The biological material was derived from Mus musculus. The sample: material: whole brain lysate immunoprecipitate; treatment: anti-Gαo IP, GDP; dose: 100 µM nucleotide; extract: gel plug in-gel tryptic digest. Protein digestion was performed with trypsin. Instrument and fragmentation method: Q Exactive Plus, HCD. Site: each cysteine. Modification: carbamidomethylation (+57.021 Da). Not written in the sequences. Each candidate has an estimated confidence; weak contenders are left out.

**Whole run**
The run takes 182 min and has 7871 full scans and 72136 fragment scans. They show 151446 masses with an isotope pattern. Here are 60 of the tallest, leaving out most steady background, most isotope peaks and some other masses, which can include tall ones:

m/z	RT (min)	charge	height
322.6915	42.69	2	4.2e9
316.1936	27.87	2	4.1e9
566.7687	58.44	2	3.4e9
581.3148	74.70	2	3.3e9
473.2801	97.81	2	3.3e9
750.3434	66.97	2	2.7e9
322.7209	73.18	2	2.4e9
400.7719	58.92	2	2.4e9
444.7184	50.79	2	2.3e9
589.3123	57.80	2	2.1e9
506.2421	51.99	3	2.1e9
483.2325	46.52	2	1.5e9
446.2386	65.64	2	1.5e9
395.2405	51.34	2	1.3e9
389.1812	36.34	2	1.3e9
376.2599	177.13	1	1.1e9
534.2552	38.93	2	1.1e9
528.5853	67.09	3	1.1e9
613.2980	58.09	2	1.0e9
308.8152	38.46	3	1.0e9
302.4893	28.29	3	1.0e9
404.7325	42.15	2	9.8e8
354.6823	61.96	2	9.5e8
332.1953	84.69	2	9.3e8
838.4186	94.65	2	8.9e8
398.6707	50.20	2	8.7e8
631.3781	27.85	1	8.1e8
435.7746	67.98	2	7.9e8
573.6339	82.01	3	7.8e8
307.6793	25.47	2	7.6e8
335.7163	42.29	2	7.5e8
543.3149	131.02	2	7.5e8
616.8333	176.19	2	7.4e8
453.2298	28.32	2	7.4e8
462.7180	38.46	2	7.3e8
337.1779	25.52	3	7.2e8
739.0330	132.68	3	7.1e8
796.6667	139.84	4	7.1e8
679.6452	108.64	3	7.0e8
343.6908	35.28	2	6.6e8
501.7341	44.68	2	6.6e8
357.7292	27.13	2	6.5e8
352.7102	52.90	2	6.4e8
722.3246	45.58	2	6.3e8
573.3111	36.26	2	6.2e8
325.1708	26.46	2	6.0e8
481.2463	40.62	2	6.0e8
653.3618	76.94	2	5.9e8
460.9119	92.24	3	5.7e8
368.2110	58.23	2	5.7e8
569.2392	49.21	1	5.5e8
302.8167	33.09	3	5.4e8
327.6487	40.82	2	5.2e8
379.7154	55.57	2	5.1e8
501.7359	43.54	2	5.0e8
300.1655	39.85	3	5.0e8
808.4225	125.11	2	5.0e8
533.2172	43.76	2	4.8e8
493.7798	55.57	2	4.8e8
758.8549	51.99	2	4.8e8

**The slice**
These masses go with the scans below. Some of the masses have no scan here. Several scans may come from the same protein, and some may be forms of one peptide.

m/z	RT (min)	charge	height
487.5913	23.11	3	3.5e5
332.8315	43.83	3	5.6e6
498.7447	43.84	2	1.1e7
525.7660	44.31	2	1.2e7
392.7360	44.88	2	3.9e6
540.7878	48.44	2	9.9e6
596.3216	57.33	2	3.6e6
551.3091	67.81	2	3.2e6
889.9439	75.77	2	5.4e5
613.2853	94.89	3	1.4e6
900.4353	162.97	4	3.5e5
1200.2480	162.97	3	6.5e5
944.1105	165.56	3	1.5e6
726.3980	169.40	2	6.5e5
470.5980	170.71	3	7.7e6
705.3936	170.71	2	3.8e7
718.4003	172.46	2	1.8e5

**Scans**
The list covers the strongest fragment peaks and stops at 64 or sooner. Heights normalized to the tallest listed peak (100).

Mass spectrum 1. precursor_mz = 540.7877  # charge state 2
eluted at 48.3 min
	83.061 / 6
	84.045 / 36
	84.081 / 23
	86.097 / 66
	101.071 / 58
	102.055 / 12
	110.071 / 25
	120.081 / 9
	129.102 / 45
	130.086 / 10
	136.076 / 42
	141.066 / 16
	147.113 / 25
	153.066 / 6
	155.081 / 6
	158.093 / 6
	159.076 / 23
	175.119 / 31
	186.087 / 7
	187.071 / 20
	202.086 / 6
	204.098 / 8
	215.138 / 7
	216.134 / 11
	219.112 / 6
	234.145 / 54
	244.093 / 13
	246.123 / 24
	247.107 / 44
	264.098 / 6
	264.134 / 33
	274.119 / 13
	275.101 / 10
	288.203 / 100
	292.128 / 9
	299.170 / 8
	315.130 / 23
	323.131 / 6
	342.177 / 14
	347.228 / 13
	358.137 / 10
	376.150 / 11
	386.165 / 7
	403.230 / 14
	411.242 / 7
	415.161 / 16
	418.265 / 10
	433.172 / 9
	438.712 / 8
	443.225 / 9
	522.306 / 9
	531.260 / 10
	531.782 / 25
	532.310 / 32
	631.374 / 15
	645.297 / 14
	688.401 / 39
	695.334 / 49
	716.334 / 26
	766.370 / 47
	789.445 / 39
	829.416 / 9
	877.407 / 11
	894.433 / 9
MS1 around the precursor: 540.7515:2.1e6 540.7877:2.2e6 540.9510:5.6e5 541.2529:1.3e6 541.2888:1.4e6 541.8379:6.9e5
Annotated peaks: 147.113 (y(1) +K) | 234.145 (y(2) +S) | 347.228 (y(3) +I) | 418.265 (y(4) +A) | 532.310 (y(5) +N) | 631.374 (y(6) +V) | 688.401 (y(7) +G) | 789.445 (y(8) +T) | 292.128 (b(2) +QY) | 129.102 (y(1)-H2O) | 130.086 (y(1)-NH3) | 216.134 (y(2)-H2O) | 274.119 (b(2)-H2O) | 275.101 (b(2)-NH3) | 376.150 (b(3)-NH3) | 433.172 (b(4)-NH3) | 531.260 (b(5)-H2O) | 645.297 (b(6)-H2O) | 716.334 (b(7)-H2O) | 829.416 (b(8)-H2O) | 101.071 (a(1)) | 264.134 (a(2)) | 531.782 (parent-H2O++) | 141.066 (TG-H2O internal) | 158.093 (NA-CO internal) | 159.076 (TG internal) | 186.087 (NA internal) | 299.170 (NAI internal) | 342.177 (GVNA internal) | 84.045 (imm(Q-NH3)) | 84.081 (imm(K-NH3)) | 86.097 (imm(L/I)) | 136.076 (imm(Y))
Potential peptides: {"QYTGVNAISK": "near certain"}
Protein: Actin-related protein 3 (Actr3, Q99JY9)

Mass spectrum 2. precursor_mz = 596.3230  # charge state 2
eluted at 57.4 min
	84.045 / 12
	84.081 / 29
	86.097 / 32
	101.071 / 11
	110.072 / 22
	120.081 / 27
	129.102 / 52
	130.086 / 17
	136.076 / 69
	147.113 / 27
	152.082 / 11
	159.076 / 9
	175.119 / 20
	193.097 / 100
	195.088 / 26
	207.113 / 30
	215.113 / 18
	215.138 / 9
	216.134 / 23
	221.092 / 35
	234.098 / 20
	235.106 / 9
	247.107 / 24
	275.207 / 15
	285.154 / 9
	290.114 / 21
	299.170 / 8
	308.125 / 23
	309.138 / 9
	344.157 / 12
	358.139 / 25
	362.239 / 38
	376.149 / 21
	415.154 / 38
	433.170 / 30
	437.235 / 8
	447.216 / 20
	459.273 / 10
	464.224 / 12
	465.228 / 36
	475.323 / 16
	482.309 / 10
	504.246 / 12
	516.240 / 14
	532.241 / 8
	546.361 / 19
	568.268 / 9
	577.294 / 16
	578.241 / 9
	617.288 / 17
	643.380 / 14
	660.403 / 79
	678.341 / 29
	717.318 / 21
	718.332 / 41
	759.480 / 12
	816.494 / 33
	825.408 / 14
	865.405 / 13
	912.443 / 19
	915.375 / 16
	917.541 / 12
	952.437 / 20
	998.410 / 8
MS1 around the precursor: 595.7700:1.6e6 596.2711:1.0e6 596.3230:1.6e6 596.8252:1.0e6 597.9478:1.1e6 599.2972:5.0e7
Annotated peaks: 147.113 (y(1) +K) | 275.207 (y(2) +K) | 362.239 (y(3) +S) | 475.323 (y(4) +I) | 546.361 (y(5) +A) | 660.403 (y(6) +N) | 816.494 (y(8) +GV) | 917.541 (y(9) +T) | 459.273 (y(9)++) | 376.149 (b(3) +(-17.03)-QYT) | 433.170 (b(4) +G) | 532.241 (b(5) +V) | 717.318 (b(7) +NA) | 129.102 (y(1)-H2O) | 130.086 (y(1)-NH3) | 643.380 (y(6)-NH3) | 358.139 (b(3)-H2O) | 84.045 (a(1)) | 247.107 (a(2)) | 504.246 (a(5)) | 159.076 (TG internal) | 216.134 (SK internal) | 285.154 (VNA internal) | 299.170 (NAI internal) | 84.081 (imm(K-NH3)) | 86.097 (imm(L/I)) | 101.071 (imm(Q)) | 136.076 (imm(Y))
Potential peptides: {"(-17.03)-QYTGVNAISKK": "near certain"}
Protein: Actin-related protein 3 (Actr3, Q99JY9)

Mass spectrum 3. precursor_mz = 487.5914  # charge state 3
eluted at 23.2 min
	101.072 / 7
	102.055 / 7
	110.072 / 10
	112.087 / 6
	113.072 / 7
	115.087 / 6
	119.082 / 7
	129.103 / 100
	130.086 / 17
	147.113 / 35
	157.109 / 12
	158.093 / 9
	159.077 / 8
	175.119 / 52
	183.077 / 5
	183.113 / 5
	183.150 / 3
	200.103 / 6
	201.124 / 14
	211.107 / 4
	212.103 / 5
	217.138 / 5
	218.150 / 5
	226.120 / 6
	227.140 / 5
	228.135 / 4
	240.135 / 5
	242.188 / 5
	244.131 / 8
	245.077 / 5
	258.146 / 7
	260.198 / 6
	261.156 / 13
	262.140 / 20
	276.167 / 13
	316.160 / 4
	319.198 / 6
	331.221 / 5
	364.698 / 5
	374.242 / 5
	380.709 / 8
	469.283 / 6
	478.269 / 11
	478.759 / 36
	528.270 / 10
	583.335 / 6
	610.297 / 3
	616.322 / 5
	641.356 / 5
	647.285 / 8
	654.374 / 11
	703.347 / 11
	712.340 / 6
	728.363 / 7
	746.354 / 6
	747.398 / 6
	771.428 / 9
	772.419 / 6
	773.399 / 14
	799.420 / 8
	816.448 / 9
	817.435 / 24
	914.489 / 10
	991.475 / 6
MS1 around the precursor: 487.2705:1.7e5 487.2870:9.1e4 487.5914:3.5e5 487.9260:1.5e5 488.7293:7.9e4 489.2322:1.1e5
Annotated peaks: 147.113 (y(1) +K) | 218.150 (y(2) +A) | 319.198 (y(3) +T) | 747.398 (y(7)) | 991.475 (y(9) +DE) | 610.297 (y(11)++ +EV) | 242.188 (b(2) +LK) | 129.103 (y(1)-H2O) | 130.086 (y(1)-NH3) | 201.124 (y(2)-NH3) | 227.140 (b(4)-NH3++) | 101.072 (imm(Q)) | 102.055 (imm(E))
Potential peptides: {"LKEVDEGQKDTAK": "very likely"}
Protein: 480-kDa ankyrinG (Ank3, W6PPR4)

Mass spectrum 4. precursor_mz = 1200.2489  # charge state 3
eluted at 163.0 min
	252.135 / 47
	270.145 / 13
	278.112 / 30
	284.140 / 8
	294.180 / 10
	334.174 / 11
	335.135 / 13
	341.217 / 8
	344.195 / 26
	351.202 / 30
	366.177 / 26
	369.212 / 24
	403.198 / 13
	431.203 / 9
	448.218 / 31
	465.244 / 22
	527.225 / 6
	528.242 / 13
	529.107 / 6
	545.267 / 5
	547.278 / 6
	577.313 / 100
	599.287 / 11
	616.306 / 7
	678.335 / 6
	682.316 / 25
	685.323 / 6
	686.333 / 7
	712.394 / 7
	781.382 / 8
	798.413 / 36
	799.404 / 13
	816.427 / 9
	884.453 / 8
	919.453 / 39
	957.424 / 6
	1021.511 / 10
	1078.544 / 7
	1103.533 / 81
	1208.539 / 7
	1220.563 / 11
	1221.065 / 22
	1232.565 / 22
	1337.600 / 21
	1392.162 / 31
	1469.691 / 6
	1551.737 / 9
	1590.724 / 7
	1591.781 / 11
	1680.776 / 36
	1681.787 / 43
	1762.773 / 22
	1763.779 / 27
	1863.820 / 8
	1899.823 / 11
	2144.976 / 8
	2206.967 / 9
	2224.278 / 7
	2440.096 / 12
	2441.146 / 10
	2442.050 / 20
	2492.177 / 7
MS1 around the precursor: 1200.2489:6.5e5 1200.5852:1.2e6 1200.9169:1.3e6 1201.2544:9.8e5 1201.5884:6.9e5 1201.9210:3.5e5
Annotated peaks: 294.180 (y(2) +FK) | 577.313 (y(4) +PW) | 919.453 (y(7) +PNM) | 1103.533 (y(9) +PS) | 1232.565 (y(10) +E) | 1590.724 (y(13) +NML) | 1762.773 (y(15) +GD) | 1899.823 (y(16) +H) | 2440.096 (y(21)) | 1220.563 (y(21)++) | 1392.162 (y(24)++ +PFV) | 334.174 (b(3) +IGY) | 448.218 (b(4) +N) | 545.267 (b(5) +P) | 616.306 (b(6) +A) | 816.427 (b(8) +TV) | 528.242 (b(5)-NH3) | 599.287 (b(6)-NH3) | 798.413 (b(8)-H2O) | 799.404 (b(8)-NH3) | 1551.737 (b(29)-NH3++) | 252.135 (PAT-H2O internal) | 270.145 (PAT internal) | 278.112 (YN internal) | 284.140 (PW internal) | 335.135 (GYN internal) | 344.195 (VPF internal) | 369.212 (PATV internal) | 431.203 (PWF internal) | 527.225 (PSPNM internal) | 678.335 (PISGWH internal) | 1221.065 (y(21)++ M+1) | 1763.779 (y(15) M+1)
Potential peptides: {"IGYNPATVPFVPISGWHGDNMLEPSPNMPWFK": "very likely"}
Protein: Elongation factor 1-alpha 2 (Eef1a2, P62631)

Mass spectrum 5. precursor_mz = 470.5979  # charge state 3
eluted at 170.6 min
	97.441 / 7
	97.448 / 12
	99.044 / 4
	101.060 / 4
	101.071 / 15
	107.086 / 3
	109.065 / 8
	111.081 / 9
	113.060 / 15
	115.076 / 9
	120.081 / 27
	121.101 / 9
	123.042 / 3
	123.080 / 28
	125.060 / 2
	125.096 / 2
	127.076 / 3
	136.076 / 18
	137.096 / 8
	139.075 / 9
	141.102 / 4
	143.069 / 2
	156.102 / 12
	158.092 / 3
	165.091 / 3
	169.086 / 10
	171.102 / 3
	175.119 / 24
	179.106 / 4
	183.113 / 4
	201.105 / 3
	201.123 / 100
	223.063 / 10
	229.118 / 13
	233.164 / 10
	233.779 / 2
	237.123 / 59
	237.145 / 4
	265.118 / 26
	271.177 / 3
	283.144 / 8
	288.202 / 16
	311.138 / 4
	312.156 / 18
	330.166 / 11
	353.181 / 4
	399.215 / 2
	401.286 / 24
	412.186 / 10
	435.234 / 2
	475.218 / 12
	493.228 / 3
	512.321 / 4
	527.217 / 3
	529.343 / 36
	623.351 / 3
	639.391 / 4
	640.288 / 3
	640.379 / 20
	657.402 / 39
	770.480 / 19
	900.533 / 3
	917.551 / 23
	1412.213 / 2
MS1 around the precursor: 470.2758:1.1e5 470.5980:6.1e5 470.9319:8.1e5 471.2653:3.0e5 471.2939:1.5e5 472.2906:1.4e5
Annotated peaks: 175.119 (y(1) +R) | 288.202 (y(2) +L) | 401.286 (y(3) +L) | 529.343 (y(4) +Q) | 657.402 (y(5) +Q) | 770.480 (y(6) +I) | 917.551 (y(7) +F) | 229.118 (b(2) +DI) | 330.166 (b(3) +T) | 493.228 (b(4) +Y) | 640.288 (b(5) +F) | 158.092 (y(1)-NH3) | 271.177 (y(2)-NH3) | 512.321 (y(4)-NH3) | 640.379 (y(5)-NH3) | 900.533 (y(7)-NH3) | 312.156 (b(3)-H2O) | 475.218 (b(4)-H2O) | 201.123 (a(2)) | 237.123 (TY-CO internal) | 265.118 (TY internal) | 283.144 (YF-CO internal) | 311.138 (YF internal) | 412.186 (TYF internal) | 101.071 (imm(Q)) | 120.081 (imm(F)) | 136.076 (imm(Y))
Potential peptides: {"DITYFIQQLLR": "near certain"}
Protein: Actin-related protein 3 (Actr3, Q99JY9) (or a close relative)

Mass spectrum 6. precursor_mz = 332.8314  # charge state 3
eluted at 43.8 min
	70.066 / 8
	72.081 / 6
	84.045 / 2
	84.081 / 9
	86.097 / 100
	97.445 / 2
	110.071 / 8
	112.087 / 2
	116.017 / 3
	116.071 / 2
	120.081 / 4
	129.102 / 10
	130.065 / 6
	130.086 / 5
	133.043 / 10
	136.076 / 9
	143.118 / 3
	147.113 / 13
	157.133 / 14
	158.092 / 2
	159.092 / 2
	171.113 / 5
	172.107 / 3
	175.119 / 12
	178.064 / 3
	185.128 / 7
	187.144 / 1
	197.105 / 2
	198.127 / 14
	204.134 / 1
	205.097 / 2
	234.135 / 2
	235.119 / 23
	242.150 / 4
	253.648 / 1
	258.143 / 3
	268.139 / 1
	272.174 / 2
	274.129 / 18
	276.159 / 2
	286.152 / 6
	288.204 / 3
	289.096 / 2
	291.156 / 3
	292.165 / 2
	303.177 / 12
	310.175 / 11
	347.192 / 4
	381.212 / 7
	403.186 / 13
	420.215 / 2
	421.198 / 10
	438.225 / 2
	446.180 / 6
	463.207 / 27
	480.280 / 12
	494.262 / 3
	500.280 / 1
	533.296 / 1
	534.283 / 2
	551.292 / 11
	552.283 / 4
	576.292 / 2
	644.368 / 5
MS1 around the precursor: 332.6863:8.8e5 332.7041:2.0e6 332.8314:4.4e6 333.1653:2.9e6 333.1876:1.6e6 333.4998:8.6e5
Annotated peaks: 175.119 (y(1) +R) | 303.177 (y(2) +Q) | 463.207 (y(3) +C) | 576.292 (y(4) +I) | 235.119 (b(2) +HP) | 421.198 (b(3) +W) | 534.283 (b(4) +I) | 158.092 (y(1)-NH3) | 286.152 (y(2)-NH3) | 446.180 (y(3)-NH3) | 403.186 (b(3)-H2O) | 289.096 (CQ internal) | 70.066 (imm(P)) | 84.045 (imm(Q-NH3)) | 86.097 (imm(L/I)) | 110.071 (imm(H)) | 112.087 (imm(R-NH3)) | 133.043 (imm(C(cam))) | 159.092 (imm(W))
Potential peptides: {"HPWICQR": "near certain"}
Protein: Calcium/calmodulin-dependent protein kinase type II subunit delta (Camk2d, Q6PHZ2)

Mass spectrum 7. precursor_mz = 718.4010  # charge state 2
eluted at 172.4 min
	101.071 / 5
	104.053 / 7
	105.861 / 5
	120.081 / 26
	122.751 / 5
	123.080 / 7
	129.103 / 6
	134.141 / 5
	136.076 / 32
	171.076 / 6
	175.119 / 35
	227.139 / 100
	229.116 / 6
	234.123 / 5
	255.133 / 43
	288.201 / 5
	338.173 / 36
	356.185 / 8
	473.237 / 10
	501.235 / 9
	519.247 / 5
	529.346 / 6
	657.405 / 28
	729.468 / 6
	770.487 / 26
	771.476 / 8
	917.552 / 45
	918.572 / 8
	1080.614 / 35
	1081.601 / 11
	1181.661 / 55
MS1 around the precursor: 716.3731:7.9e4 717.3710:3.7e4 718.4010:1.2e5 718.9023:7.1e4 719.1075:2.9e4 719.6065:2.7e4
Compared with scan 5, the neutral mass is about 26.02 Da heavier. The peaks in common include scan 5's y(1), y(2), y(4), y(5), y(6) and y(7). Shifted by that mass: scan 5's b(2) to 255.133, b(3) to 356.185, b(4) to 519.247.
Annotated peaks: 175.119 (y(1) +R) | 288.201 (y(2) +L) | 529.346 (y(4) +QL) | 657.405 (y(5) +Q) | 770.487 (y(6) +I) | 917.552 (y(7) +F) | 1080.614 (y(8) +Y) | 1181.661 (y(9) +T) | 255.133 (b(2) +(+26.02)-DI) | 356.185 (b(3) +T) | 519.247 (b(4) +Y) | 338.173 (b(3)-H2O) | 501.235 (b(4)-H2O) | 227.139 (a(2)) | 101.071 (imm(Q)) | 120.081 (imm(F)) | 136.076 (imm(Y))
Potential peptides: {"(+26.02)-DITYFIQQLLR": "likely"}
Protein: Actin-related protein 3 (Actr3, Q99JY9) (or a close relative), if the peptide is right

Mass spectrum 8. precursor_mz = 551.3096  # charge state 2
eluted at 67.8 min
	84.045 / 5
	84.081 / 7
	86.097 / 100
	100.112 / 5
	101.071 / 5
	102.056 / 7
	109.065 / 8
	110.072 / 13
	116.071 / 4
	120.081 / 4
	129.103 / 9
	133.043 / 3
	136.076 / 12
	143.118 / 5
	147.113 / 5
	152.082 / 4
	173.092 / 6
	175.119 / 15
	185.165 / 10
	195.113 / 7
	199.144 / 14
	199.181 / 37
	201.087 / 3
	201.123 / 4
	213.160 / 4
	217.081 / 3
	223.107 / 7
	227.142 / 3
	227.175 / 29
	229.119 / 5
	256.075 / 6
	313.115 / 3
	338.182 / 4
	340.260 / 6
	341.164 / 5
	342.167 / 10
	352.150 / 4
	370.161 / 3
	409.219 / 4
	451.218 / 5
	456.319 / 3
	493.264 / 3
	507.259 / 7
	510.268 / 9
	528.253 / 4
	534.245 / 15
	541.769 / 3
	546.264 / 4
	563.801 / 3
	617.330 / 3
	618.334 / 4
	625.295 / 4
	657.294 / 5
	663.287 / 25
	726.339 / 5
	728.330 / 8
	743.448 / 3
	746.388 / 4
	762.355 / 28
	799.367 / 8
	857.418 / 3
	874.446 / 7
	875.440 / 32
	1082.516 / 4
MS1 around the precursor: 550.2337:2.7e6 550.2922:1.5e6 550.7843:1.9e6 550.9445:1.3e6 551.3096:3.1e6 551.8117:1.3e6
Annotated peaks: no assignments
Potential peptides: unassigned

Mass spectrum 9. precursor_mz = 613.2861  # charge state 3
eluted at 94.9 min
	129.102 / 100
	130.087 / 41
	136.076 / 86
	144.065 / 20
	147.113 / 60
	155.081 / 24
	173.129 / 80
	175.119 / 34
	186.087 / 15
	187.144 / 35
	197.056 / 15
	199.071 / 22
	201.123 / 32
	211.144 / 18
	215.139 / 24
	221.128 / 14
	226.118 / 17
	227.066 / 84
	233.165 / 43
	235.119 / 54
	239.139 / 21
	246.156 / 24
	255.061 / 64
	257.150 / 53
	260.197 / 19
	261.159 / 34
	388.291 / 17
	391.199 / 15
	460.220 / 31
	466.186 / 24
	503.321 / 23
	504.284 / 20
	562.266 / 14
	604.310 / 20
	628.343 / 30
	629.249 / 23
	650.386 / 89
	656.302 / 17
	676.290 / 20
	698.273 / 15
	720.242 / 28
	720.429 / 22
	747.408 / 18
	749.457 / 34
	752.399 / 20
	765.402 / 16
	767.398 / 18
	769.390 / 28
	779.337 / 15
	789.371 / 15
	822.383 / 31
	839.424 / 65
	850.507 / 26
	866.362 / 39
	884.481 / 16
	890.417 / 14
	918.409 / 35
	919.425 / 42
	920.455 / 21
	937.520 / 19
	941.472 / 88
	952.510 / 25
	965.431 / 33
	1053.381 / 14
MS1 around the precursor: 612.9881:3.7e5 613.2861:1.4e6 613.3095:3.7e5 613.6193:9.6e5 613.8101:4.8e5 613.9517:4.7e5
Annotated peaks: 175.119 (y(1) +R) | 919.425 (b(7)) | 460.220 (b(7)++) | 226.118 (b(2)-H2O) | 136.076 (imm(Y))
Potential peptides: {"KDDFYHLSQEDRER": "toss-up", "DQGGTFKMCYNYLIK": "long shot"}
Another sequence also explains some of the peaks.
Protein: Vezatin (Vezt, Q3ZK22), if the peptide is right

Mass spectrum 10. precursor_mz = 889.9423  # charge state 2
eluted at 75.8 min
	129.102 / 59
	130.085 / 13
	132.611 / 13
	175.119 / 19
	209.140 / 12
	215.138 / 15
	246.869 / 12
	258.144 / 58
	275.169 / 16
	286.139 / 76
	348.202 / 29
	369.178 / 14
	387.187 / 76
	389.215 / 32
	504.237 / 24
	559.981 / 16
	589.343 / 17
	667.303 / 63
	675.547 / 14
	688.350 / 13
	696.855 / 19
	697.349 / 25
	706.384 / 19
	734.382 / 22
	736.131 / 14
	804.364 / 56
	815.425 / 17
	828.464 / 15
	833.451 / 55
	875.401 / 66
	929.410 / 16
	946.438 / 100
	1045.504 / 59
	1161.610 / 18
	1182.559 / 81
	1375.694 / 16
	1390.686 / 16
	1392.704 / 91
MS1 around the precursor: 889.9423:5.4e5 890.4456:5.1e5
Annotated peaks: 275.169 (y(2) +QK) | 389.215 (y(3) +N) | 504.237 (y(4) +D) | 667.303 (y(5) +Y) | 804.364 (y(6) +H) | 875.401 (y(7) +A) | 946.438 (y(8) +A) | 1045.504 (y(9) +V) | 1182.559 (y(10) +H) | 1392.704 (y(12) +PL) | 696.855 (y(12)++) | 286.139 (b(3) +(+27.99)-SGL) | 387.187 (b(4) +T) | 734.382 (b(7) +PLH) | 833.451 (b(8) +V) | 1390.686 (b(13)) | 129.102 (y(1)-H2O) | 130.085 (y(1)-NH3) | 929.410 (y(8)-NH3) | 369.178 (b(4)-H2O) | 258.144 (a(3)) | 706.384 (a(7)) | 215.138 (LT internal) | 348.202 (PLH internal) | 589.343 (PLHVAA internal)
Potential peptides: {"(+27.99)-SGLTPLHVAAHYDNQK": "likely", "S(+27.99)GLTPLHVAAHYDNQK": "long shot"}
The fragments leave the site open.
Protein: 480-kDa ankyrinG (Ank3, W6PPR4)

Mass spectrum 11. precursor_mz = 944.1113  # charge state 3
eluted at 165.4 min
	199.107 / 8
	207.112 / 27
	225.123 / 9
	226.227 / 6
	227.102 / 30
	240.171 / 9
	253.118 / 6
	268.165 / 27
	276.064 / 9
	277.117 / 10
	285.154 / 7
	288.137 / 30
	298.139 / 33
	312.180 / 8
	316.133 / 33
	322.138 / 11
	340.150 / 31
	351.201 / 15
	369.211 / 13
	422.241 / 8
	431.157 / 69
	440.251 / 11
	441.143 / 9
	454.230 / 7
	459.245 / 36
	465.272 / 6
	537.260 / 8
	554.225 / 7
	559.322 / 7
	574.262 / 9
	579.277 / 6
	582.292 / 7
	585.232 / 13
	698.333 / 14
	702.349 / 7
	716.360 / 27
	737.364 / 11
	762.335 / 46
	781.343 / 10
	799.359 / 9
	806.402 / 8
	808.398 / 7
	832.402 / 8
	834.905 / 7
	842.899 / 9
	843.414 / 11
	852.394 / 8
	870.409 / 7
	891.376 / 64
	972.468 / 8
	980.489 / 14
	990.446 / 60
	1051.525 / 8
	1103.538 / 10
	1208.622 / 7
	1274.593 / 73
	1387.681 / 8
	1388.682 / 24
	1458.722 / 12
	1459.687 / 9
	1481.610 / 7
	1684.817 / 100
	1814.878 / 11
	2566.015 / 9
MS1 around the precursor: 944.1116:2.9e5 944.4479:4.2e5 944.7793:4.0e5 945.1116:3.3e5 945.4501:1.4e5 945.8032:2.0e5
Annotated peaks: 312.180 (y(2) +HR) | 459.245 (y(3) +F) | 574.262 (y(4) +D) | 762.335 (y(6) +GM) | 891.376 (y(7) +E) | 990.446 (y(8) +V) | 1103.538 (y(9) +L) | 1274.593 (y(11) +GN) | 1387.681 (y(12) +L) | 1458.722 (y(13) +A) | 1684.817 (y(15) +PE) | 842.899 (y(15)++) | 316.133 (b(2) +(+42.01)-IC) | 431.157 (b(3) +D) | 585.232 (b(5) +PG) | 799.359 (b(7) +LT) | 870.409 (b(8) +A) | 972.468 (y(17)-NH3++) | 781.343 (b(7)-H2O) | 852.394 (b(8)-H2O) | 288.137 (a(2)) | 199.107 (EP-CO internal) | 227.102 (EP internal) | 268.165 (PGL internal) | 276.064 (CD internal) | 277.117 (FE internal) | 285.154 (LGN internal) | 298.139 (PEA internal) | 369.211 (PGLT internal) | 440.251 (PGLTA internal) | 582.292 (PEALGN internal)
Potential peptides: {"(+42.01)-ICDPGLTAFEPEALGNLVEGMDFHR": "very likely"}
Protein: Calcium/calmodulin-dependent protein kinase type II subunit delta (Camk2d, Q6PHZ2)

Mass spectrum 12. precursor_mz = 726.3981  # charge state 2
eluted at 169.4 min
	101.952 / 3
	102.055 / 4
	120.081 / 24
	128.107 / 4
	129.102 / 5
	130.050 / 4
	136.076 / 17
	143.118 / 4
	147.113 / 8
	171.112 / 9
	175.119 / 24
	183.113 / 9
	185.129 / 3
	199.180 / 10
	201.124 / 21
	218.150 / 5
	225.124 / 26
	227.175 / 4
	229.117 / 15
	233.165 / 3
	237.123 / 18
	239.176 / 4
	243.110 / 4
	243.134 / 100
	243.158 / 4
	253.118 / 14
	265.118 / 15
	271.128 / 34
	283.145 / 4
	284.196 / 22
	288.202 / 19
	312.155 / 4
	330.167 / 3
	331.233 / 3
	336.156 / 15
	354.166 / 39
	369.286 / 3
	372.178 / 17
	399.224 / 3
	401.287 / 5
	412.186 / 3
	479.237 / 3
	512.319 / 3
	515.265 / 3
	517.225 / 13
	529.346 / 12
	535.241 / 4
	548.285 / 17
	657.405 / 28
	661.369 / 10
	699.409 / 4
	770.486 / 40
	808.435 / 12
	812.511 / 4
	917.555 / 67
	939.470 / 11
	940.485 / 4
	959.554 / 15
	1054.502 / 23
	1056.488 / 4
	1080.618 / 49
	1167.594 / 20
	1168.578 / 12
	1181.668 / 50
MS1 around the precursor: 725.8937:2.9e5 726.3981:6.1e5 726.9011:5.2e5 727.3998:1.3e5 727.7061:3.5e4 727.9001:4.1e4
Against scan 5, the neutral mass is about 42.01 Da heavier. Shared peaks include scan 5's y(1), y(2), y(3), y(4), y(5), y(6) and y(7). Moved by the same mass: scan 5's b(2) to 271.128, b(3) to 372.178, b(4) to 535.241.
Annotated peaks: 175.119 (y(1) +R) | 288.202 (y(2) +L) | 401.287 (y(3) +L) | 529.346 (y(4) +Q) | 657.405 (y(5) +Q) | 770.486 (y(6) +I) | 917.555 (y(7) +F) | 1080.618 (y(8) +Y) | 1181.668 (y(9) +T) | 271.128 (b(2) +(+42.01)-DI) | 372.178 (b(3) +T) | 535.241 (b(4) +Y) | 512.319 (y(4)-NH3) | 253.118 (b(2)-H2O) | 354.166 (b(3)-H2O) | 517.225 (b(4)-H2O) | 130.050 (a(1)) | 243.134 (a(2)) | 199.180 (LL-CO internal) | 227.175 (LL internal) | 237.123 (TY-CO internal) | 265.118 (TY internal) | 412.186 (TYF internal) | 120.081 (imm(F)) | 136.076 (imm(Y))
Potential peptides: {"(+42.01)-DITYFIQQLLR": "likely"}
Protein: Actin-related protein 3 (Actr3, Q99JY9) (or a close relative), if the peptide is right

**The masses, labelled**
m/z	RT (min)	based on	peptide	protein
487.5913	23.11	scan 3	LKEVDEGQKDTAK	Ank3
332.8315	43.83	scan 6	HPWICQR	Camk2d
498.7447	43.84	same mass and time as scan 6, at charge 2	HPWICQR	Camk2d
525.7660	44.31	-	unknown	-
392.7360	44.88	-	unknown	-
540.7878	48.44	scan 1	QYTGVNAISK	Actr3
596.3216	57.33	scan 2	(-17.03)-QYTGVNAISKK	Actr3
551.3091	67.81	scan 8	unknown	-
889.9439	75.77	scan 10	(+27.99)-SGLTPLHVAAHYDNQK (site uncertain)	Ank3
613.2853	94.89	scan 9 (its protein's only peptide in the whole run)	KDDFYHLSQEDRER (uncertain)	Vezt, if the peptide is right (rests on one peptide)
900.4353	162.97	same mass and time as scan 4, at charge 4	IGYNPATVPFVPISGWHGDNMLEPSPNMPWFK	Eef1a2
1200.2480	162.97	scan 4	IGYNPATVPFVPISGWHGDNMLEPSPNMPWFK	Eef1a2
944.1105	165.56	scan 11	(+42.01)-ICDPGLTAFEPEALGNLVEGMDFHR	Camk2d
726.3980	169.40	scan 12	(+42.01)-DITYFIQQLLR (uncertain)	Actr3 (or a close relative), if the peptide is right
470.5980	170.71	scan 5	DITYFIQQLLR	Actr3 (or a close relative)
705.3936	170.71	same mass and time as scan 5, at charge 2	DITYFIQQLLR	Actr3 (or a close relative)
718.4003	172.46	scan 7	(+26.02)-DITYFIQQLLR (uncertain)	Actr3 (or a close relative), if the peptide is right

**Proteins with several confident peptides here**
- Scans 1, 2 and 5: 3 peptides of Actin-related protein 3 (Actr3, Q99JY9). These scans cover residues 199-209 and 255-265 of its 418 residues. 1 of the peptides could also come from a close relative. Scans 7 and 12 may belong here too.
- Scans 3 and 10: 2 peptides of 480-kDa ankyrinG (Ank3, W6PPR4). These scans cover residues 597-612 and 3310-3322 of its 4332 residues.
- Scans 6 and 11: 2 peptides of Calcium/calmodulin-dependent protein kinase type II subunit delta (Camk2d, Q6PHZ2). These scans cover residues 269-275 and 372-396 of its 499 residues.